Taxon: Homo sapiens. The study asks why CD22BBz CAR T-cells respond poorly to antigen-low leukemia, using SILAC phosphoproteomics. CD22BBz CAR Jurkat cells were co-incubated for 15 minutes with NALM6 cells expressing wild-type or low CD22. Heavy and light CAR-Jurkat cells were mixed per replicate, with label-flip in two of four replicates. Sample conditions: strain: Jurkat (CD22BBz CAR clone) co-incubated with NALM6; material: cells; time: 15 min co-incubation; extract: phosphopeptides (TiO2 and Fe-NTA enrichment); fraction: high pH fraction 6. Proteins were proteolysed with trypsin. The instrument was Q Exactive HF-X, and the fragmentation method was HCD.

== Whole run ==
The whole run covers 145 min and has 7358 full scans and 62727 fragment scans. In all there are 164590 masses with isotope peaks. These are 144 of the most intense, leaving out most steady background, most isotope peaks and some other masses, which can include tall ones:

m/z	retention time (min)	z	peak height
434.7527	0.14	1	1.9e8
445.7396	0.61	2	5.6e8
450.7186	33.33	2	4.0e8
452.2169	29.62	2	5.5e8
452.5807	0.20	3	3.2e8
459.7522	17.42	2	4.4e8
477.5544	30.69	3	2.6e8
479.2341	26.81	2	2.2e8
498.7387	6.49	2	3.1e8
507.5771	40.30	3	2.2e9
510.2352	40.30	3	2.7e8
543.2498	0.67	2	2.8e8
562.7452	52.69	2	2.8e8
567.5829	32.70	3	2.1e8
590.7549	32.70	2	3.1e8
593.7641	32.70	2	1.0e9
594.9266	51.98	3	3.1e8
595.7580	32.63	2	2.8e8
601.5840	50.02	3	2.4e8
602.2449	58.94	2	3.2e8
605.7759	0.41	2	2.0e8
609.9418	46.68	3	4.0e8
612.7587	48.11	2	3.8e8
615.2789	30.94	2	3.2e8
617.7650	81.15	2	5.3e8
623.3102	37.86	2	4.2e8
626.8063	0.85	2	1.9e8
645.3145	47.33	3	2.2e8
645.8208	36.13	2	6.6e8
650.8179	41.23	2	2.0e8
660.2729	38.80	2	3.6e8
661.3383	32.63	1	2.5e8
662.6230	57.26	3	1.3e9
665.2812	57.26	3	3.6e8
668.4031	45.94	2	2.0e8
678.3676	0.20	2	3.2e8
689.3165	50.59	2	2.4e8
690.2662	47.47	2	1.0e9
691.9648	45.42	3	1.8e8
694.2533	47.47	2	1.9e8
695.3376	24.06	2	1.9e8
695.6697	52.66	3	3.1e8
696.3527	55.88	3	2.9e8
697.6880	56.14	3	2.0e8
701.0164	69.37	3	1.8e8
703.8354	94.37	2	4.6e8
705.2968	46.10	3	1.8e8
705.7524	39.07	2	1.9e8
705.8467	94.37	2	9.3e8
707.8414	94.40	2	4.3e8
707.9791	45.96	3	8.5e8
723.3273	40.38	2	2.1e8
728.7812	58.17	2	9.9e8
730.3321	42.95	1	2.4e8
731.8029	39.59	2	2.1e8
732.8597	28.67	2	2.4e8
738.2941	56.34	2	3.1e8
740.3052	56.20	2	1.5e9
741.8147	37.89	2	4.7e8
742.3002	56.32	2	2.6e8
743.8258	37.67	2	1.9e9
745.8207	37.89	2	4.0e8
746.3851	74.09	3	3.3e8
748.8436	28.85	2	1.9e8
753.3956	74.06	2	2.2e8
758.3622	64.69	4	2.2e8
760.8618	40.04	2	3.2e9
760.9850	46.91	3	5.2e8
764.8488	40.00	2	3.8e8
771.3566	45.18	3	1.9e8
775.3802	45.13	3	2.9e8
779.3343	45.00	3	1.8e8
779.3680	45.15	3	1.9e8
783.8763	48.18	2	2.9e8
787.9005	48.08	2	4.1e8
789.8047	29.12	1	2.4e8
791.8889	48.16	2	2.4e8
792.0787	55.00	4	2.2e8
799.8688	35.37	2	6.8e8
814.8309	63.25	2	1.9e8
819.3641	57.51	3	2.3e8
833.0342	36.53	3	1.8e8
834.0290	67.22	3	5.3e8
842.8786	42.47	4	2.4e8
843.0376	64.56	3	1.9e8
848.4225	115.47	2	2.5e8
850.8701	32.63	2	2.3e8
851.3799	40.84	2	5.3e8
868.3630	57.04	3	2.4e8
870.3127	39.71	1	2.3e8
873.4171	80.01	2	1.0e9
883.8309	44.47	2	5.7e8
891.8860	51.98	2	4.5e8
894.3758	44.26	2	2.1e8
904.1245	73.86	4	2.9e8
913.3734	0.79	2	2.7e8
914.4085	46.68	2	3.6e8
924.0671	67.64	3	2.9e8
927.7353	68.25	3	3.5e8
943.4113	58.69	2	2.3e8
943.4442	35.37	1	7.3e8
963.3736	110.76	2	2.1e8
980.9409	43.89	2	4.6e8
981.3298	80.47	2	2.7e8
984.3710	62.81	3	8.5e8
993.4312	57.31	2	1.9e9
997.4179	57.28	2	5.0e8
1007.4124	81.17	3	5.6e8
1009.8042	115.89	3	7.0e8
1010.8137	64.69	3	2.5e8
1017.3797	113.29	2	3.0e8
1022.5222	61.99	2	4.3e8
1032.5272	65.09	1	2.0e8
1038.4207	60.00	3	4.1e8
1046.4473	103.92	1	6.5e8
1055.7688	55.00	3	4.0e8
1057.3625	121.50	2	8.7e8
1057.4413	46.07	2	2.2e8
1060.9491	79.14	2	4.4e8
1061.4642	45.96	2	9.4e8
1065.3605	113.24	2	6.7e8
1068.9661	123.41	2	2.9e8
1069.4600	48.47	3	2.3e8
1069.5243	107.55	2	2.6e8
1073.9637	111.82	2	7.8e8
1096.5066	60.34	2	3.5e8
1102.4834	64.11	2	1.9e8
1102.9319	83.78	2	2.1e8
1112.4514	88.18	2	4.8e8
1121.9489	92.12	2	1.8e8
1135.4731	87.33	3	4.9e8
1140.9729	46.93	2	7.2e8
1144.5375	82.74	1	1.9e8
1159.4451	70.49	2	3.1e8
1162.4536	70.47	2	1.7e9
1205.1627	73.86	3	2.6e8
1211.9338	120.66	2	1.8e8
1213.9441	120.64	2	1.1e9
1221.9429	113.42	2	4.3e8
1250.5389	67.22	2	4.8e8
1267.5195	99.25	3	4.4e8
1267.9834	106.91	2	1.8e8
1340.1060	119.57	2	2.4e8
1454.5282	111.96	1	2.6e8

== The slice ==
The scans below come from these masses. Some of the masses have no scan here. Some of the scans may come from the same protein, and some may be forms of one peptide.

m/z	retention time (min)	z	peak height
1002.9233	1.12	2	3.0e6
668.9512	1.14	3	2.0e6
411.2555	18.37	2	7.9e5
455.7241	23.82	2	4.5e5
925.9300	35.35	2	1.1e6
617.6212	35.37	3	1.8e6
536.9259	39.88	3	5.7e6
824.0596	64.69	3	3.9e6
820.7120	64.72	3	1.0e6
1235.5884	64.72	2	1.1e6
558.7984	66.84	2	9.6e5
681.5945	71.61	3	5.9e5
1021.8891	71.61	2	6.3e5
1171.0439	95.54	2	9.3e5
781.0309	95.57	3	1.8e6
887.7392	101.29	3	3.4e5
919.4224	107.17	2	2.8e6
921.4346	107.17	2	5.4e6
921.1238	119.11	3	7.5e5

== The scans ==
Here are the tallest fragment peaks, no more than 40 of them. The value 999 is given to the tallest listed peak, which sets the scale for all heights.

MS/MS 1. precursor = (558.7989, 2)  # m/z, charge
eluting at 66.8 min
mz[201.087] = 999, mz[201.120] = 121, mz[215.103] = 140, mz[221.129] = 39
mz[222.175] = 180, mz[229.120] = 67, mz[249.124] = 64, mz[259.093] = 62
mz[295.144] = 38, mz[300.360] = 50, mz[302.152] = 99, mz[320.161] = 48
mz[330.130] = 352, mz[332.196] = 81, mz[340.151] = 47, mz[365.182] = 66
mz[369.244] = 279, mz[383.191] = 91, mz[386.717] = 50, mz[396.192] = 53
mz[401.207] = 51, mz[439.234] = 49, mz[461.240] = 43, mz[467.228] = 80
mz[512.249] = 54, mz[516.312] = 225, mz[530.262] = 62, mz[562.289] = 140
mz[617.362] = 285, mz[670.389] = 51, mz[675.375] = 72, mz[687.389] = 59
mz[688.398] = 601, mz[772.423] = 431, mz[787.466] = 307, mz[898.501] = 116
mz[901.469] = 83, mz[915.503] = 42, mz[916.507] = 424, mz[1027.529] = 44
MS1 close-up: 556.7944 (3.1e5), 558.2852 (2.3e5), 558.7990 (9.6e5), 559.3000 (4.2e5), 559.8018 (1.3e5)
Annotation:
222.175 y2+ +AK(+4)
369.244 y3+ +F
516.312 y4+ +F
617.362 y5+ +T
688.398 y6+ +A
787.466 y7+ +V
916.507 y8+ +E
201.087 b2+ +AE
330.130 b3+ +E
670.389 y6-H2O+
898.501 y8-H2O+
221.129 int TF-CO
229.120 int EV
249.124 int TF
259.093 int EE
295.144 int FF
302.152 int ATF-H2O
320.161 int ATF
396.192 int TFF
401.207 int EVAT
467.228 int ATFF
Peptide: AEEVATFFAK(+4)
Estimated probability: 99%
Source protein: DNA topoisomerase 1 (TOP1, P11387)

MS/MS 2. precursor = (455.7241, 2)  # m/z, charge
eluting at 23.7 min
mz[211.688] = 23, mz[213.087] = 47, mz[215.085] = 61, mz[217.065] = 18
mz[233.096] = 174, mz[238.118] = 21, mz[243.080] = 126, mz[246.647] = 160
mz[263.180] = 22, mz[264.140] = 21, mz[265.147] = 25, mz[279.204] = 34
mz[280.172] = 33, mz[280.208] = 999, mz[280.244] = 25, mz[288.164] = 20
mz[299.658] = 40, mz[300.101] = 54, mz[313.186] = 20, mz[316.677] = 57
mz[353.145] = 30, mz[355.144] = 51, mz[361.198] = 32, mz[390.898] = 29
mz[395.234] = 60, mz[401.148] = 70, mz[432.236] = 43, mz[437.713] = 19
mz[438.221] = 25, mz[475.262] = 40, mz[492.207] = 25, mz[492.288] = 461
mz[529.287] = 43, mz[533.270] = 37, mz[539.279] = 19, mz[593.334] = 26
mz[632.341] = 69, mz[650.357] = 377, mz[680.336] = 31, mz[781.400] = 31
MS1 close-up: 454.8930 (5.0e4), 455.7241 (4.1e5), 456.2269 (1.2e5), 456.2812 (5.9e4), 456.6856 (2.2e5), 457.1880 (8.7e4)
Annotation:
280.208 y2+ +VR(+6)
395.234 y3+ +D
492.288 y4+ +P
246.647 y4++
593.334 y5+ +T
650.357 y6+ +G
781.400 y7+ +M
263.180 y2-NH3+
475.262 y4-NH3+
288.164 y5-H2O++
632.341 y6-H2O+
316.677 y6-H2O++
243.080 b2-H2O+
300.101 b3-H2O+
401.148 b4-H2O+
233.096 a2+
213.087 int PD
Peptide: EMGTPDVR(+6)
Estimated probability: 99%
Source protein: Large ribosomal subunit protein eL31 (RPL31, P62899)

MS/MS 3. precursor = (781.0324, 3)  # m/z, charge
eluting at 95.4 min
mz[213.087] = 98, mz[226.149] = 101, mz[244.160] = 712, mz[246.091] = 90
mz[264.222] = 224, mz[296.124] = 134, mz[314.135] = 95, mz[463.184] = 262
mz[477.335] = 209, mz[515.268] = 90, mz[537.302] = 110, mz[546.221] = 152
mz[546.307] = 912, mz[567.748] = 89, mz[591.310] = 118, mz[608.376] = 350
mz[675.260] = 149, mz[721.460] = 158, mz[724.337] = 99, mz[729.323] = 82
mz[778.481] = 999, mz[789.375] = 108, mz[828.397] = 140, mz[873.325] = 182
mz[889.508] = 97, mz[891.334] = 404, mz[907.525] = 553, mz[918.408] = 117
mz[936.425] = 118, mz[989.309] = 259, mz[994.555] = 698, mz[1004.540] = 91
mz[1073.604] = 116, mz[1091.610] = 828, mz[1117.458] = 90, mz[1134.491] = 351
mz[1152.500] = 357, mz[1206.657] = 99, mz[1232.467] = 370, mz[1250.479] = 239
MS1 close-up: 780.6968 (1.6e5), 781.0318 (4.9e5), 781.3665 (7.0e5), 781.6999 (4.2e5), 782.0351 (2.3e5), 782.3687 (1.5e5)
Annotation:
264.222 y2+ +LK(+4)
477.335 y4+ +NV
608.376 y5+ +M
721.460 y6+ +L
778.481 y7+ +G
907.525 y8+ +E
994.555 y9+ +S
1091.610 y10+ +P
546.307 y10++
1250.479 b10+
889.508 y8-H2O+
1073.604 y10-H2O+
537.302 y10-H2O++
244.160 b2-H2O+
591.310 b5-H2O+
936.425 b8-H3PO4+
1152.500 b10-H3PO4+
1232.467 b10-H2O+
213.087 int DP
246.091 int MN
296.124 int TDP-H2O
314.135 int TDP
463.184 int PSYD
Peptide: EK(+4)PSYDT(ph)ETDPSEGLMNVLK(+4)
Estimated probability: 60%
Competing matches: EK(+4)PS(ph)YDTETDPSEGLMNVLK(+4) (30%); EK(+4)PSYDTET(ph)DPSEGLMNVLK(+4) (10%)
Positional isomers that this scan does not fully resolve.
Source protein: Calcyclin-binding protein (CACYBP, Q9HB71)

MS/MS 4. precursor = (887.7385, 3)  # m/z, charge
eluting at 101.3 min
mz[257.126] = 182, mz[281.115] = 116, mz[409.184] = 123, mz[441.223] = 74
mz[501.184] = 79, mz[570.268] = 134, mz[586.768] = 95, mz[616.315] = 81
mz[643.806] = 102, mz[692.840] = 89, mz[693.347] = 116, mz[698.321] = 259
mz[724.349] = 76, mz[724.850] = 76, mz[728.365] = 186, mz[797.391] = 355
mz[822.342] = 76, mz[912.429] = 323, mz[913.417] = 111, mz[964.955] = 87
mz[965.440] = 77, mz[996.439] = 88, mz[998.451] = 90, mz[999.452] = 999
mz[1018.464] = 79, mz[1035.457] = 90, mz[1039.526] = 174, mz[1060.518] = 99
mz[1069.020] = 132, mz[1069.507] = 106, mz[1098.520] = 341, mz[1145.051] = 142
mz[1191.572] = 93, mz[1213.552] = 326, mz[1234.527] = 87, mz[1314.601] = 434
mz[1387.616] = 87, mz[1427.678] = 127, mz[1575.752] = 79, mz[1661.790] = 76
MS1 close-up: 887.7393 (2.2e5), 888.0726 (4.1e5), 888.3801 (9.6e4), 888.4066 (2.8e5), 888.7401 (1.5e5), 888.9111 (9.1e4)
Annotation:
441.223 y3+ +MER(+6)
570.268 y4+ +E
698.321 y5+ +Q
797.391 y6+ +V
912.429 y7+ +D
999.452 y8+ +S
1098.520 y9+ +V
1213.552 y10+ +D
1314.601 y11+ +T
1427.678 y12+ +L
1661.790 y14+ +SF
1069.020 y18++
257.126 b3+ +GAQ
1234.527 b11+
1060.518 y18-NH3++
Peptide: GAQST(ph)PIQHSFLTDVSDVQEMER(+6)
Estimated probability: 75%
Competing matches: GAQS(ph)TPIQHSFLTDVSDVQEMER(+6) (25%)
Positional isomers that this scan does not fully resolve.
Source protein: Coiled-coil domain-containing protein 28A (CCDC28A, Q8IWP9)

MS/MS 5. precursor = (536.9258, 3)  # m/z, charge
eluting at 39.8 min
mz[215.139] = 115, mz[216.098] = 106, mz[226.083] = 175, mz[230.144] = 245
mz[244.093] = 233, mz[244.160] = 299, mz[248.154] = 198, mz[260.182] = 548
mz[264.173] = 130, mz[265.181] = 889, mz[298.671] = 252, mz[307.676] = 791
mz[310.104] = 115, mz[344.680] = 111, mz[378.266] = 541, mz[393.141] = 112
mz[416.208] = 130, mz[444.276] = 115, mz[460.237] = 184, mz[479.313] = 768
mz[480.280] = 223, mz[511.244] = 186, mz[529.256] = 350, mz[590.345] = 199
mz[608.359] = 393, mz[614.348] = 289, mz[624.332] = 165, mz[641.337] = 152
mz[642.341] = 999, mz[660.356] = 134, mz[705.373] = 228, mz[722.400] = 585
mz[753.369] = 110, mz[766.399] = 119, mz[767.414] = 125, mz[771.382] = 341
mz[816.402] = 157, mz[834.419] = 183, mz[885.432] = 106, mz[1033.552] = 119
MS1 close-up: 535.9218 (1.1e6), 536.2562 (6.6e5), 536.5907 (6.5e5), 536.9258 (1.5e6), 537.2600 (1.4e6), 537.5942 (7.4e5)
Annotation:
265.181 y2+ +NK(+4)
378.266 y3+ +L
479.313 y4+ +T
608.359 y5+ +E
722.400 y6+ +N
248.154 y2-NH3+
590.345 y5-H2O+
705.373 y6-NH3+
834.419 y7-NH3+
1033.552 y9-H2O+
460.237 b4-H3PO4+
660.356 b6-H3PO4+
Peptide: ES(ph)EK(+4)SLENETLNK(+4)
Estimated probability: 55%
Competing matches: ESEK(+4)S(ph)LENETLNK(+4) (40%)
Positional isomers that this scan does not fully resolve.
Source protein: Eukaryotic translation initiation factor 4B (EIF4B, P23588)

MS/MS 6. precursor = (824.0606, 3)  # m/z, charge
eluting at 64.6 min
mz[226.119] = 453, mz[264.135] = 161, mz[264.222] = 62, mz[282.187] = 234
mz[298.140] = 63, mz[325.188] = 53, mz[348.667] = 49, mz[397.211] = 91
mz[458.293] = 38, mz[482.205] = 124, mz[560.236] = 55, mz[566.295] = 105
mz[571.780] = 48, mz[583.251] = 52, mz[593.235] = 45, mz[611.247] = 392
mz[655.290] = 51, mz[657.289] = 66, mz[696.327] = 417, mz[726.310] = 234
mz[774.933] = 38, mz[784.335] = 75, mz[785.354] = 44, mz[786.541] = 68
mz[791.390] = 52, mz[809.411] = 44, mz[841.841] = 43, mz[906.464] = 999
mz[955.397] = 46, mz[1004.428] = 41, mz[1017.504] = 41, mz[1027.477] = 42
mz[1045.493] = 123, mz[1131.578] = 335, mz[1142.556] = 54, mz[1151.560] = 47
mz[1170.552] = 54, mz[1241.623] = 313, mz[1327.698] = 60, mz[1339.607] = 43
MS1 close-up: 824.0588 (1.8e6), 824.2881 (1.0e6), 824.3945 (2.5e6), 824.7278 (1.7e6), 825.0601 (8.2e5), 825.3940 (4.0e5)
Annotation:
282.187 y2+ +TR(+6)
397.211 y3+ +D
696.327 y6+ +PSD
348.667 y6++
809.411 y7+ +L
906.464 y8+ +P
1131.578 y10+ +PQ
566.295 y10++
1327.698 y12+ +PV
1339.607 b11+
1017.504 y9-NH3+
298.140 b3-H3PO4+
655.290 b6-H3PO4+
784.335 b7-H3PO4+
1045.493 b9-H3PO4+
1142.556 b10-H3PO4+
571.780 b10-H3PO4++
1241.623 b11-H3PO4+
226.119 int PQ
325.188 int VPQ
458.293 int K(+4)EPV
Peptide: VS(ph)EVEEEK(+4)EPVPQPLPSDDTR(+6)
Estimated probability: 99%
Source protein: U4/U6.U5 tri-snRNP-associated protein 1 (SART1, O43290)

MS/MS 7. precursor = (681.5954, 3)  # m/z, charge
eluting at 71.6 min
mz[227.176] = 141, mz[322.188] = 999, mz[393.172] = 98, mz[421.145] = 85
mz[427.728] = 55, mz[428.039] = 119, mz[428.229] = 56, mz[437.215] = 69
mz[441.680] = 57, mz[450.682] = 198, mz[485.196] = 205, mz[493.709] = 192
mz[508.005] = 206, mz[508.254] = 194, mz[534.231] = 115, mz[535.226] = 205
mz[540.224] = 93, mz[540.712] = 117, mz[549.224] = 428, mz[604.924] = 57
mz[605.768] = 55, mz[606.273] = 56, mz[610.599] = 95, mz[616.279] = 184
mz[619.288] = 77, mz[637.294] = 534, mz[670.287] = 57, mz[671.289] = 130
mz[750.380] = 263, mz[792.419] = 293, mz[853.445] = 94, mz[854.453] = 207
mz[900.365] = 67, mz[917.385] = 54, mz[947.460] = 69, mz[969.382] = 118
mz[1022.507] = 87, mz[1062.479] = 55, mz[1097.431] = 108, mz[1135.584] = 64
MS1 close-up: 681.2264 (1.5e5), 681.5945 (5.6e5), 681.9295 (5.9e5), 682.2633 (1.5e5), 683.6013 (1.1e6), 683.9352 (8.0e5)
Annotation:
322.188 y2+ +FR
437.215 y3+ +D
508.254 y4+ +A
637.294 y5+ +E
750.380 y6+ +I
917.385 y15++
619.288 y5-H2O+
947.460 y8-H3PO4+
1062.479 y9-H3PO4+
421.145 b4-H3PO4+
534.231 b5-H3PO4+
671.289 b6-H3PO4+
393.172 b7-H3PO4++
900.365 b8-H3PO4+
450.682 b8-H3PO4++
Peptide: (ac)-S(ph)GDHLHNDS(ph)QIEADFR
Estimated probability: 99%
Source protein: DNA topoisomerase 1 (TOP1, P11387)

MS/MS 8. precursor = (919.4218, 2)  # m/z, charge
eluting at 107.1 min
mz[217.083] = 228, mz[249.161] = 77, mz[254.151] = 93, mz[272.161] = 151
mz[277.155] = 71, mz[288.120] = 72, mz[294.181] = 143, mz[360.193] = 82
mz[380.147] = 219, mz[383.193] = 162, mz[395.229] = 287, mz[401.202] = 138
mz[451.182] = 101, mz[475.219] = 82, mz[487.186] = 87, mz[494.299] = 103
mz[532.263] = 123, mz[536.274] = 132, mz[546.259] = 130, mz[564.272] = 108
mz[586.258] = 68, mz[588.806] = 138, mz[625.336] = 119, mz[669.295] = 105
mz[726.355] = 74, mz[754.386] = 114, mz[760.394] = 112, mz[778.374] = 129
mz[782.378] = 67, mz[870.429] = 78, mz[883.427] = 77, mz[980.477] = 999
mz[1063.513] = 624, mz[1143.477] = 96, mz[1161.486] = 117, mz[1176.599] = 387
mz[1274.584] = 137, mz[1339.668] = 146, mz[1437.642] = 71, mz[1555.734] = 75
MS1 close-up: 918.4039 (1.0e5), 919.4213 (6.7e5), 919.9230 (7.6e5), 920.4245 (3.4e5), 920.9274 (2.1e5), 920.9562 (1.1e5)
Annotation:
294.181 y2+ +FK
395.229 y3+ +T
494.299 y4+ +V
625.336 y5+ +M
754.386 y6+ +E
883.427 y7+ +E
980.477 y8+ +P
1161.486 y9+ +T(ph)
1274.584 y10+ +L
1437.642 y11+ +Y
272.161 b3+ +LAS
401.202 b4+ +E
564.272 b5+ +Y
277.155 y2-NH3+
1063.513 y9-H3PO4+
1143.477 y9-H2O+
532.263 y9-H3PO4++
1176.599 y10-H3PO4+
588.806 y10-H3PO4++
1339.668 y11-H3PO4+
1555.734 y13-H3PO4+
778.374 y13-H3PO4++
254.151 b3-H2O+
383.193 b4-H2O+
546.259 b5-H2O+
760.394 b7-H3PO4+
536.274 a5+
870.429 precursor-H3PO4++
217.083 int SE
288.120 int ASE
380.147 int SEY
451.182 int ASEY
487.186 int PEEM
586.258 int PEEMV
Peptide: LASEYLT(ph)PEEMVTFK
Estimated probability: 99%
Source protein: U4/U6.U5 tri-snRNP-associated protein 1 (SART1, O43290)

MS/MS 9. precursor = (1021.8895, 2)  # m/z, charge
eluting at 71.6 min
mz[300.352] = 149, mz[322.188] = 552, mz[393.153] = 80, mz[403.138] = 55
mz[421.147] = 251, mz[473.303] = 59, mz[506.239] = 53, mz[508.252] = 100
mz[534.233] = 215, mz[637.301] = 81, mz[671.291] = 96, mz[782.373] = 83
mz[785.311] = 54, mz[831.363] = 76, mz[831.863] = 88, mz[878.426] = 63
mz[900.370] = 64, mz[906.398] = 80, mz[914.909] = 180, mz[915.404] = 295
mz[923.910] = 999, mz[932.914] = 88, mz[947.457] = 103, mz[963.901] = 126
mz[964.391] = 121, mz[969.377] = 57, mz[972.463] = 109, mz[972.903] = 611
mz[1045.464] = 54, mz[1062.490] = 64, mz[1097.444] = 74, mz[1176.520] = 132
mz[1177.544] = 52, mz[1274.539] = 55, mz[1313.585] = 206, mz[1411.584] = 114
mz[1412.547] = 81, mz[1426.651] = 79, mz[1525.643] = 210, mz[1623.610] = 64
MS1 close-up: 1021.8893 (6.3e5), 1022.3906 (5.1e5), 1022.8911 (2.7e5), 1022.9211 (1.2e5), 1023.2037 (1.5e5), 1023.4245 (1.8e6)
The same neutral mass as scan 7, in a different charge state and at about the same time. Recurring here: scan 7's y2+, y4+ and y5+.
Annotation:
322.188 y2+ +FR
508.252 y4+ +AD
637.301 y5+ +E
878.426 y7+ +QI
1411.584 y11+
831.363 y13++ +HL
947.457 y8-H3PO4+
1062.490 y9-H3PO4+
1176.520 y10-H3PO4+
1313.585 y11-H3PO4+
1426.651 y12-H3PO4+
782.373 y13-H3PO4++
421.147 b4-H3PO4+
534.233 b5-H3PO4+
671.291 b6-H3PO4+
900.370 b8-H3PO4+
1623.610 b14-H3PO4+
972.903 precursor-H3PO4++
831.863 y13++ isotope
Peptide: (ac)-S(ph)GDHLHNDS(ph)QIEADFR
Estimated probability: 99%
Source protein: DNA topoisomerase 1 (TOP1, P11387)

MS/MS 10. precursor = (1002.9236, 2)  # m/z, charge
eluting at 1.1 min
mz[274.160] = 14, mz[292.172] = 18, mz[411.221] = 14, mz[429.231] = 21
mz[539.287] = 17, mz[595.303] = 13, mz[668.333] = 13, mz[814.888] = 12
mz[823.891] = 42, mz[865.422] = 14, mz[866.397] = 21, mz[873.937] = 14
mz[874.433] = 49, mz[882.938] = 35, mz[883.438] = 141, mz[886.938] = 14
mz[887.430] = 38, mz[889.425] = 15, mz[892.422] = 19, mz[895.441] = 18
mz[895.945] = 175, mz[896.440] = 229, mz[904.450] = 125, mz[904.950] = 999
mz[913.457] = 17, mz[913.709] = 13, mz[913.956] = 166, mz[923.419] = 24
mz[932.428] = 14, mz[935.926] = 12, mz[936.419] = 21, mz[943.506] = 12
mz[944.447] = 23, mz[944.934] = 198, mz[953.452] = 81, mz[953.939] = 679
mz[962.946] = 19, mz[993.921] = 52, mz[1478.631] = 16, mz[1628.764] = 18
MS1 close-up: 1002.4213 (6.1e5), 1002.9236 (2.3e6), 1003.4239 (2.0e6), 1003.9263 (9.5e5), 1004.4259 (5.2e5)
Annotation:
539.287 y4+
668.333 y5+ +E
292.172 b2+ +ER(+6)
429.231 b3+ +H
866.397 y7-H3PO4+
1478.631 y11-H3PO4+
889.425 y13-H3PO4++
274.160 b2-H2O+
411.221 b3-H2O+
595.303 b5-H3PO4+
943.506 b7-H3PO4+
953.939 precursor-H3PO4++
993.921 precursor-H2O++
Peptide: ER(+6)HPS(ph)WR(+6)S(ph)EETQER(+6)
Estimated probability: 90%
Source protein: Eukaryotic translation initiation factor 4B (EIF4B, P23588)

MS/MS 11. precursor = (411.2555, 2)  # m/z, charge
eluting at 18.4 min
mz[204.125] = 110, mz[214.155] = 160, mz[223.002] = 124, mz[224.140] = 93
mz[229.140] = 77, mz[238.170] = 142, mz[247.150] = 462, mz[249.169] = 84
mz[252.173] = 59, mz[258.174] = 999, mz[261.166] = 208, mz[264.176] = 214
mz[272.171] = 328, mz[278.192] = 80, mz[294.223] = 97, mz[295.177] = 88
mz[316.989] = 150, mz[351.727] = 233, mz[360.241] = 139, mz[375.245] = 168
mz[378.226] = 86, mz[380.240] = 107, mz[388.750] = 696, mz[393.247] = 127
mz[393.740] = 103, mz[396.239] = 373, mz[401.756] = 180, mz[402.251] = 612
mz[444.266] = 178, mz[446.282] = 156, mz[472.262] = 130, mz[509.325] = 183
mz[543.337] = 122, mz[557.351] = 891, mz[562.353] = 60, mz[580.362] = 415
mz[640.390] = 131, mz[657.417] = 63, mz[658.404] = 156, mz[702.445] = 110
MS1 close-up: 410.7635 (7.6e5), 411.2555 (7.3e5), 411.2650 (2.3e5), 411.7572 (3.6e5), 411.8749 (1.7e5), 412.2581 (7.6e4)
Annotation:
238.170 y2+ +SK(+4)
396.239 y4+ +GT
509.325 y5+ +L
580.362 y6+ +A
378.226 y4-H2O+
562.353 y6-H2O+
224.140 b2-H2O+
295.177 b3-H2O+
214.155 a2+
402.251 precursor-H2O++
Peptide: QIALGTSK(+4)
Estimated probability: 99%
Source protein: DNA topoisomerase 1 (TOP1, P11387)

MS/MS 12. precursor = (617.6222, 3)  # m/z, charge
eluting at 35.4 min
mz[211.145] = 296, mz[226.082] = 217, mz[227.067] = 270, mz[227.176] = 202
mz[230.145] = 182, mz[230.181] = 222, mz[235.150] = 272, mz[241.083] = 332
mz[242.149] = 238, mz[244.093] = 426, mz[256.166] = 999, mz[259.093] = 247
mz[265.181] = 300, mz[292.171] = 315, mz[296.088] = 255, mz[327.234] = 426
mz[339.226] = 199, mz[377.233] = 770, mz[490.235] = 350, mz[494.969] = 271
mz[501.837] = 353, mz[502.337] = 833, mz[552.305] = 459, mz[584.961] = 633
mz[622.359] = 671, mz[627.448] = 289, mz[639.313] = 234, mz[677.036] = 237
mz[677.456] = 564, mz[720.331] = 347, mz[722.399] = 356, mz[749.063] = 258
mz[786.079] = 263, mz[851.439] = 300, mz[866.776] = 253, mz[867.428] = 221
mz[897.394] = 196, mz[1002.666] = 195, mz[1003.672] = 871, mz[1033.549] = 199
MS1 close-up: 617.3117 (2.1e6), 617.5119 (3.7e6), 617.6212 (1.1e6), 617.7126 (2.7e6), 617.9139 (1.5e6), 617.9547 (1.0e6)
Annotation:
265.181 y2+ +NK(+4)
722.399 y6+
851.439 y7+ +E
292.171 b2+ +R(+6)E
720.331 b5+ +S(ph)EK(+4)
1033.549 y9-H3PO4+
490.235 b4-H3PO4+
622.359 b5-H3PO4+
584.961 precursor-H3PO4+++
Peptide: R(+6)ES(ph)EK(+4)S(ph)LENETLNK(+4)
Estimated probability: 90%
Source protein: Eukaryotic translation initiation factor 4B (EIF4B, P23588)

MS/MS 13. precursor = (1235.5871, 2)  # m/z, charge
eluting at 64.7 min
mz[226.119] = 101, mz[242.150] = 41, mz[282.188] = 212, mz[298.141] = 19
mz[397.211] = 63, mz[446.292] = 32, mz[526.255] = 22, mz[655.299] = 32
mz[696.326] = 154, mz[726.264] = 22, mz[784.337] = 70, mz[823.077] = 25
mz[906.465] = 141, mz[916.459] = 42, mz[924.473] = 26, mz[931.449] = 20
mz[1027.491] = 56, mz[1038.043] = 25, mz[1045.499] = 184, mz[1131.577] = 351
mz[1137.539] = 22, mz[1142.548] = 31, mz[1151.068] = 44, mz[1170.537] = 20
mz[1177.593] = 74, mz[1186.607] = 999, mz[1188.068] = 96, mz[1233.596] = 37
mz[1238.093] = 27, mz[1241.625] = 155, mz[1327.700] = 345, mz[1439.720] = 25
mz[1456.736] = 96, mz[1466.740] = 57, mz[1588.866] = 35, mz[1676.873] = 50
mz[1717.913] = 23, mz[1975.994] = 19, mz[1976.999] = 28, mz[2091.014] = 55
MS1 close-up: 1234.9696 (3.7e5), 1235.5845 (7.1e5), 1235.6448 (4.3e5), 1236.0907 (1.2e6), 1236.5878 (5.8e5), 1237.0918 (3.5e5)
Same neutral mass as scan 6, in a different charge state and at about the same time. Recurring here: scan 6's y2+, y3+, y6+, y8+, y10+ and y12+.
Annotation:
282.188 y2+ +TR(+6)
397.211 y3+ +D
696.326 y6+ +PSD
906.465 y8+ +PL
1131.577 y10+ +PQ
1327.700 y12+ +PV
1456.736 y13+ +E
1588.866 y14+ +K(+4)
1717.913 y15+ +E
1975.994 y17+ +EE
1038.043 y18++ +V
1439.720 y13-NH3+
298.141 b3-H3PO4+
526.255 b5-H3PO4+
655.299 b6-H3PO4+
784.337 b7-H3PO4+
916.459 b8-H3PO4+
1045.499 b9-H3PO4+
1142.548 b10-H3PO4+
1241.625 b11-H3PO4+
1466.740 b13-H3PO4+
1676.873 b15-H3PO4+
2091.014 b19-H3PO4+
1186.607 precursor-H3PO4++
226.119 int PQ
1976.999 y17+ isotope
Peptide: VS(ph)EVEEEK(+4)EPVPQPLPSDDTR(+6)
Estimated probability: 99%
Source protein: U4/U6.U5 tri-snRNP-associated protein 1 (SART1, O43290)

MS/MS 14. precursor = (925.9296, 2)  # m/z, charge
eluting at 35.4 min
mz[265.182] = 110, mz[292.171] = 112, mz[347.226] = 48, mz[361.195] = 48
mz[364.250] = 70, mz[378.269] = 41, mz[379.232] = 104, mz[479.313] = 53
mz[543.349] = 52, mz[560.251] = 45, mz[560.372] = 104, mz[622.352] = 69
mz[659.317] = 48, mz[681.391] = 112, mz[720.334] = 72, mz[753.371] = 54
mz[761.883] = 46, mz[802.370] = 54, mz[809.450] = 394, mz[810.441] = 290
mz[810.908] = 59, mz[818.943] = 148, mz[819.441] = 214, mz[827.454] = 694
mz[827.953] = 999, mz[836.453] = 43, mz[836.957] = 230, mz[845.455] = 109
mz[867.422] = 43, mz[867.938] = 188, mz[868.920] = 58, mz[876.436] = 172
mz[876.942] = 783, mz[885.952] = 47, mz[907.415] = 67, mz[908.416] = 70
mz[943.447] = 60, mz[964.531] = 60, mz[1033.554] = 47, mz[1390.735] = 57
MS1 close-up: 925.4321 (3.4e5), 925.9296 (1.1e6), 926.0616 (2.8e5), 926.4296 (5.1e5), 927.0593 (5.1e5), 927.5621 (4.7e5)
Same neutral mass as scan 12, in a different charge state and at about the same time. Recurring here: that scan's b2+, b5+ and y2+.
Annotation:
265.182 y2+ +NK(+4)
378.269 y3+ +L
479.313 y4+ +T
964.531 y8+
292.171 b2+ +R(+6)E
720.334 b5+ +S(ph)EK(+4)
1033.554 y9-H3PO4+
361.195 b3-H3PO4+
622.352 b5-H3PO4+
876.942 precursor-H3PO4++
Peptide: R(+6)ES(ph)EK(+4)S(ph)LENETLNK(+4)
Estimated probability: 95%
Source protein: Eukaryotic translation initiation factor 4B (EIF4B, P23588)

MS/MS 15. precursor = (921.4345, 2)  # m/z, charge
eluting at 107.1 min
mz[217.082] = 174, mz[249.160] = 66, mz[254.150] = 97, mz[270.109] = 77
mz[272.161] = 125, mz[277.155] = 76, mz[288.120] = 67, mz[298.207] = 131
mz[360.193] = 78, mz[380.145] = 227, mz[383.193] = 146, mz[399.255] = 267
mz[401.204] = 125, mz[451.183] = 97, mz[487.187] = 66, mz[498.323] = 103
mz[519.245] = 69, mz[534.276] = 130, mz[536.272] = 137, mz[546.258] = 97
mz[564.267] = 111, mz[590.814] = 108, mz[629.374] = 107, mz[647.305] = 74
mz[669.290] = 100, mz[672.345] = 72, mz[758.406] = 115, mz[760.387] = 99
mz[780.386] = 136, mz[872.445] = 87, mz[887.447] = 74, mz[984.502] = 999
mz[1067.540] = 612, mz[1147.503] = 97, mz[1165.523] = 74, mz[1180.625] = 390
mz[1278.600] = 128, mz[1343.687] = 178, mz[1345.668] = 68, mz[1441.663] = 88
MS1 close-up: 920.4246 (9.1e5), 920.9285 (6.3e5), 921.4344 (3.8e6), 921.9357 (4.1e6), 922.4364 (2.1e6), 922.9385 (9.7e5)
Against scan 8, the neutral mass is about 4.03 Da heavier. Recurring here: scan 8's b3+, b4+ and b5+. Moved by the same mass: that scan's y2+ to 298.207, y3+ to 399.255, y4+ to 498.323, y6+ to 758.406, y7+ to 887.447.
Annotation:
298.207 y2+ +FK(+4)
399.255 y3+ +T
498.323 y4+ +V
758.406 y6+ +EM
887.447 y7+ +E
984.502 y8+ +P
1165.523 y9+ +T(ph)
1278.600 y10+ +L
1441.663 y11+ +Y
272.161 b3+ +LAS
401.204 b4+ +E
564.267 b5+ +Y
1067.540 y9-H3PO4+
1147.503 y9-H2O+
534.276 y9-H3PO4++
1180.625 y10-H3PO4+
590.814 y10-H3PO4++
1343.687 y11-H3PO4+
672.345 y11-H3PO4++
780.386 y13-H3PO4++
254.150 b3-H2O+
383.193 b4-H2O+
546.258 b5-H2O+
760.387 b7-H3PO4+
536.272 a5+
872.445 precursor-H3PO4++
217.082 int SE
249.160 int YL-CO
270.109 int ASE-H2O
277.155 int YL
288.120 int ASE
380.145 int SEY
451.183 int ASEY
487.187 int PEEM
Peptide: LASEYLT(ph)PEEMVTFK(+4)
Estimated probability: 99%
Source protein: U4/U6.U5 tri-snRNP-associated protein 1 (SART1, O43290)

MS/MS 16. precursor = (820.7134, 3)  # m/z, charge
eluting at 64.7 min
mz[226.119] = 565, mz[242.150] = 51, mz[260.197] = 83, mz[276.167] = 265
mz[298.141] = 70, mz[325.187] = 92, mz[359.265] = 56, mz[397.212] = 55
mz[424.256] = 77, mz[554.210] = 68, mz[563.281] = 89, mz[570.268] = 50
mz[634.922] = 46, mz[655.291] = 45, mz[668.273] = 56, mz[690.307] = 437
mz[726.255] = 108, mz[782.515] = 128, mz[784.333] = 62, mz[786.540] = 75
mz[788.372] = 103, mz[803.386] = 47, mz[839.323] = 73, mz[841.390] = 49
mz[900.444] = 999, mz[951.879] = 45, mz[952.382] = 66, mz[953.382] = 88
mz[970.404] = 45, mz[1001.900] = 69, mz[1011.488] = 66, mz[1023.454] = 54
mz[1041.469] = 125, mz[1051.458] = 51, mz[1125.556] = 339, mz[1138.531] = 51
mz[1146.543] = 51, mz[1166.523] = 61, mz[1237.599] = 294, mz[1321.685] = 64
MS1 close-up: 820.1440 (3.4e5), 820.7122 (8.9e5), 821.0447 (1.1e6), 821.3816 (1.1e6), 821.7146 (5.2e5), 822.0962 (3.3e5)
Annotation:
276.167 y2+ +TR
690.307 y6+
803.386 y7+ +L
900.444 y8+ +P
1125.556 y10+ +PQ
563.281 y10++
1321.685 y12+ +PV
298.141 b3-H3PO4+
397.212 b4-H3PO4+
655.291 b6-H3PO4+
784.333 b7-H3PO4+
1041.469 b9-H3PO4+
1138.531 b10-H3PO4+
1237.599 b11-H3PO4+
226.119 int PQ
325.187 int VPQ
Peptide: VS(ph)EVEEEKEPVPQPLPSDDTR
Estimated probability: 99%
Source protein: U4/U6.U5 tri-snRNP-associated protein 1 (SART1, O43290)

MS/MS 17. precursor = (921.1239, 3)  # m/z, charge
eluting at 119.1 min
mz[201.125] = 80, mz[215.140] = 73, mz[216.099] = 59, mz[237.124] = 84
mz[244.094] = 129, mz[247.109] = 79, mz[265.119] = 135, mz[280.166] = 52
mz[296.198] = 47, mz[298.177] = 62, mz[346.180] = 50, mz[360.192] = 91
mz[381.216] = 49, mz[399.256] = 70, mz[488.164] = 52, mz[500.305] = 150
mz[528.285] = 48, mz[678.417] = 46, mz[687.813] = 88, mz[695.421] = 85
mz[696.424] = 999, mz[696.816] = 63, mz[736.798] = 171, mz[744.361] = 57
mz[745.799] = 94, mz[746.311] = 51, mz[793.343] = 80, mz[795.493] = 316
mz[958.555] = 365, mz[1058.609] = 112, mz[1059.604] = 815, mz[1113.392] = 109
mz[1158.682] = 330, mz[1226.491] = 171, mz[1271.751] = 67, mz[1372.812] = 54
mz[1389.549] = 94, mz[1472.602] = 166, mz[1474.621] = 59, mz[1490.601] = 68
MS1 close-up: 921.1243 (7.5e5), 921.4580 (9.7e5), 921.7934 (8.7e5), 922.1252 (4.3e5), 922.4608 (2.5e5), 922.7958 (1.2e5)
Annotation:
399.256 y3+ +TFK(+4)
500.305 y4+ +T
696.424 y6+ +PV
795.493 y7+ +V
958.555 y8+ +Y
1059.604 y9+ +T
1158.682 y10+ +V
1271.751 y11+ +L
1372.812 y12+ +T
244.094 b2+ +NE
488.164 b4+ +DE
1113.392 b9+
1226.491 b10+ +L
1389.549 b11+ +Y
1490.601 b12+ +T
745.799 b12++
678.417 y6-H2O+
1472.602 b12-H2O+
696.816 b12-H3PO4++
736.798 b12-H2O++
793.343 b13-H2O++
216.099 a2+
201.125 int VT
215.140 int TL
237.124 int YT-CO
247.109 int YT-H2O
265.119 int YT
280.166 int PVT-H2O
296.198 int VPV
298.177 int PVT
360.192 int YVP
Peptide: NEDEDS(ph)PNK(+4)LYTLVTYVPVTTFK(+4)
Estimated probability: 99%
Source protein: Large ribosomal subunit protein eL31 (RPL31, P62899)

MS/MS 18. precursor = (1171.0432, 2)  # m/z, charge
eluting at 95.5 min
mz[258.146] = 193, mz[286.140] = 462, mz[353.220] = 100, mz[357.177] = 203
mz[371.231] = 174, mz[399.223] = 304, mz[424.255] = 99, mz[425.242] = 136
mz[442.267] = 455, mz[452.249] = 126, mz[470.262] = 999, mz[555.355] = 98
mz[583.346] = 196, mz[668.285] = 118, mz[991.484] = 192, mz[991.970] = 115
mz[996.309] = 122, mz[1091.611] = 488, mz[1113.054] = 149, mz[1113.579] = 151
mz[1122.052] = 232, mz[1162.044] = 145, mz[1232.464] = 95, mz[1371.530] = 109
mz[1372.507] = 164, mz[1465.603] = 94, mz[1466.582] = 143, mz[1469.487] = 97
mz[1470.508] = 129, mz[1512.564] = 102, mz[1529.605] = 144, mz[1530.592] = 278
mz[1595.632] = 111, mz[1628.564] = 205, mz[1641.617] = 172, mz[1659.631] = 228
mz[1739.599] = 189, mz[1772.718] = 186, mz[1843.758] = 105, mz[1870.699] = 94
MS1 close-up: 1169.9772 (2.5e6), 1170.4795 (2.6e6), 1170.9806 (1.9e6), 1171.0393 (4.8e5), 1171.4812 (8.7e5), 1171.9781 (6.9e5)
Annotation:
1091.611 y10+
991.484 y18-H3PO4++
1232.464 b10-H2O+
1465.603 b13-H3PO4+
1122.052 precursor-H3PO4++
1162.044 precursor-H2O++
Peptide: EK(+4)PS(ph)YDTETDPSEGLMNVLK(+4)
Estimated probability: 35%
Competing matches: EK(+4)PSYDT(ph)ETDPSEGLMNVLK(+4) (10%); EK(+4)PSYDTET(ph)DPSEGLMNVLK(+4) (10%); EK(+4)PSY(ph)DTETDPSEGLMNVLK(+4) (5%)
Positional isomers that this scan does not fully resolve.
Source protein: Calcyclin-binding protein (CACYBP, Q9HB71), if the peptide is right

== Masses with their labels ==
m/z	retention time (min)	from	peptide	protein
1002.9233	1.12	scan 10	ER(+6)HPS(ph)WR(+6)S(ph)EETQER(+6)	EIF4B
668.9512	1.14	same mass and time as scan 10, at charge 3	ER(+6)HPS(ph)WR(+6)S(ph)EETQER(+6)	EIF4B
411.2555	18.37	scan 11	QIALGTSK(+4)	TOP1
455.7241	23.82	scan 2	EMGTPDVR(+6)	RPL31
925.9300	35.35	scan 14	R(+6)ES(ph)EK(+4)S(ph)LENETLNK(+4)	EIF4B
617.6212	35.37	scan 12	R(+6)ES(ph)EK(+4)S(ph)LENETLNK(+4)	EIF4B
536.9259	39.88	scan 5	ES(ph)EK(+4)SLENETLNK(+4) (site uncertain)	EIF4B
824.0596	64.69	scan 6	VS(ph)EVEEEK(+4)EPVPQPLPSDDTR(+6)	SART1
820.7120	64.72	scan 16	VS(ph)EVEEEKEPVPQPLPSDDTR	SART1
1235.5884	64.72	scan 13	VS(ph)EVEEEK(+4)EPVPQPLPSDDTR(+6)	SART1
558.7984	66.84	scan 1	AEEVATFFAK(+4)	TOP1
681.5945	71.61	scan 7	(ac)-S(ph)GDHLHNDS(ph)QIEADFR	TOP1
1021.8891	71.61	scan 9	(ac)-S(ph)GDHLHNDS(ph)QIEADFR	TOP1
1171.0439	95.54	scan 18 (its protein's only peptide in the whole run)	EK(+4)PS(ph)YDTETDPSEGLMNVLK(+4) (only a guess)	CACYBP, if the peptide is right (rests on one peptide)
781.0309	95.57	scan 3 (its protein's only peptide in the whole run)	EK(+4)PSYDT(ph)ETDPSEGLMNVLK(+4) (site uncertain)	CACYBP (rests on one peptide)
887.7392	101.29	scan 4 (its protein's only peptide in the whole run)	GAQST(ph)PIQHSFLTDVSDVQEMER(+6) (site uncertain)	CCDC28A (rests on one peptide)
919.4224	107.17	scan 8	LASEYLT(ph)PEEMVTFK	SART1
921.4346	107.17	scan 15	LASEYLT(ph)PEEMVTFK(+4)	SART1
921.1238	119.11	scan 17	NEDEDS(ph)PNK(+4)LYTLVTYVPVTTFK(+4)	RPL31

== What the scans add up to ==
- Scans 1, 7, 9 and 11: 3 peptides of DNA topoisomerase 1 (TOP1, P11387). These scans cover residues 2-17, 253-262 and 713-720 of its 765 residues.
- Scans 2 and 17: 2 peptides of Large ribosomal subunit protein eL31 (RPL31, P62899). These scans cover residues 56-63 and 93-115 of its 125 residues.
- Scans 5, 10, 12 and 14: 3 peptides of Eukaryotic translation initiation factor 4B (EIF4B, P23588). These scans cover residues 402-415 and 440-453 of its 611 residues.
- Scans 6, 8, 13, 15 and 16: 2 peptides of U4/U6.U5 tri-snRNP-associated protein 1 (SART1, O43290). These scans cover residues 386-400 and 447-467 of its 800 residues.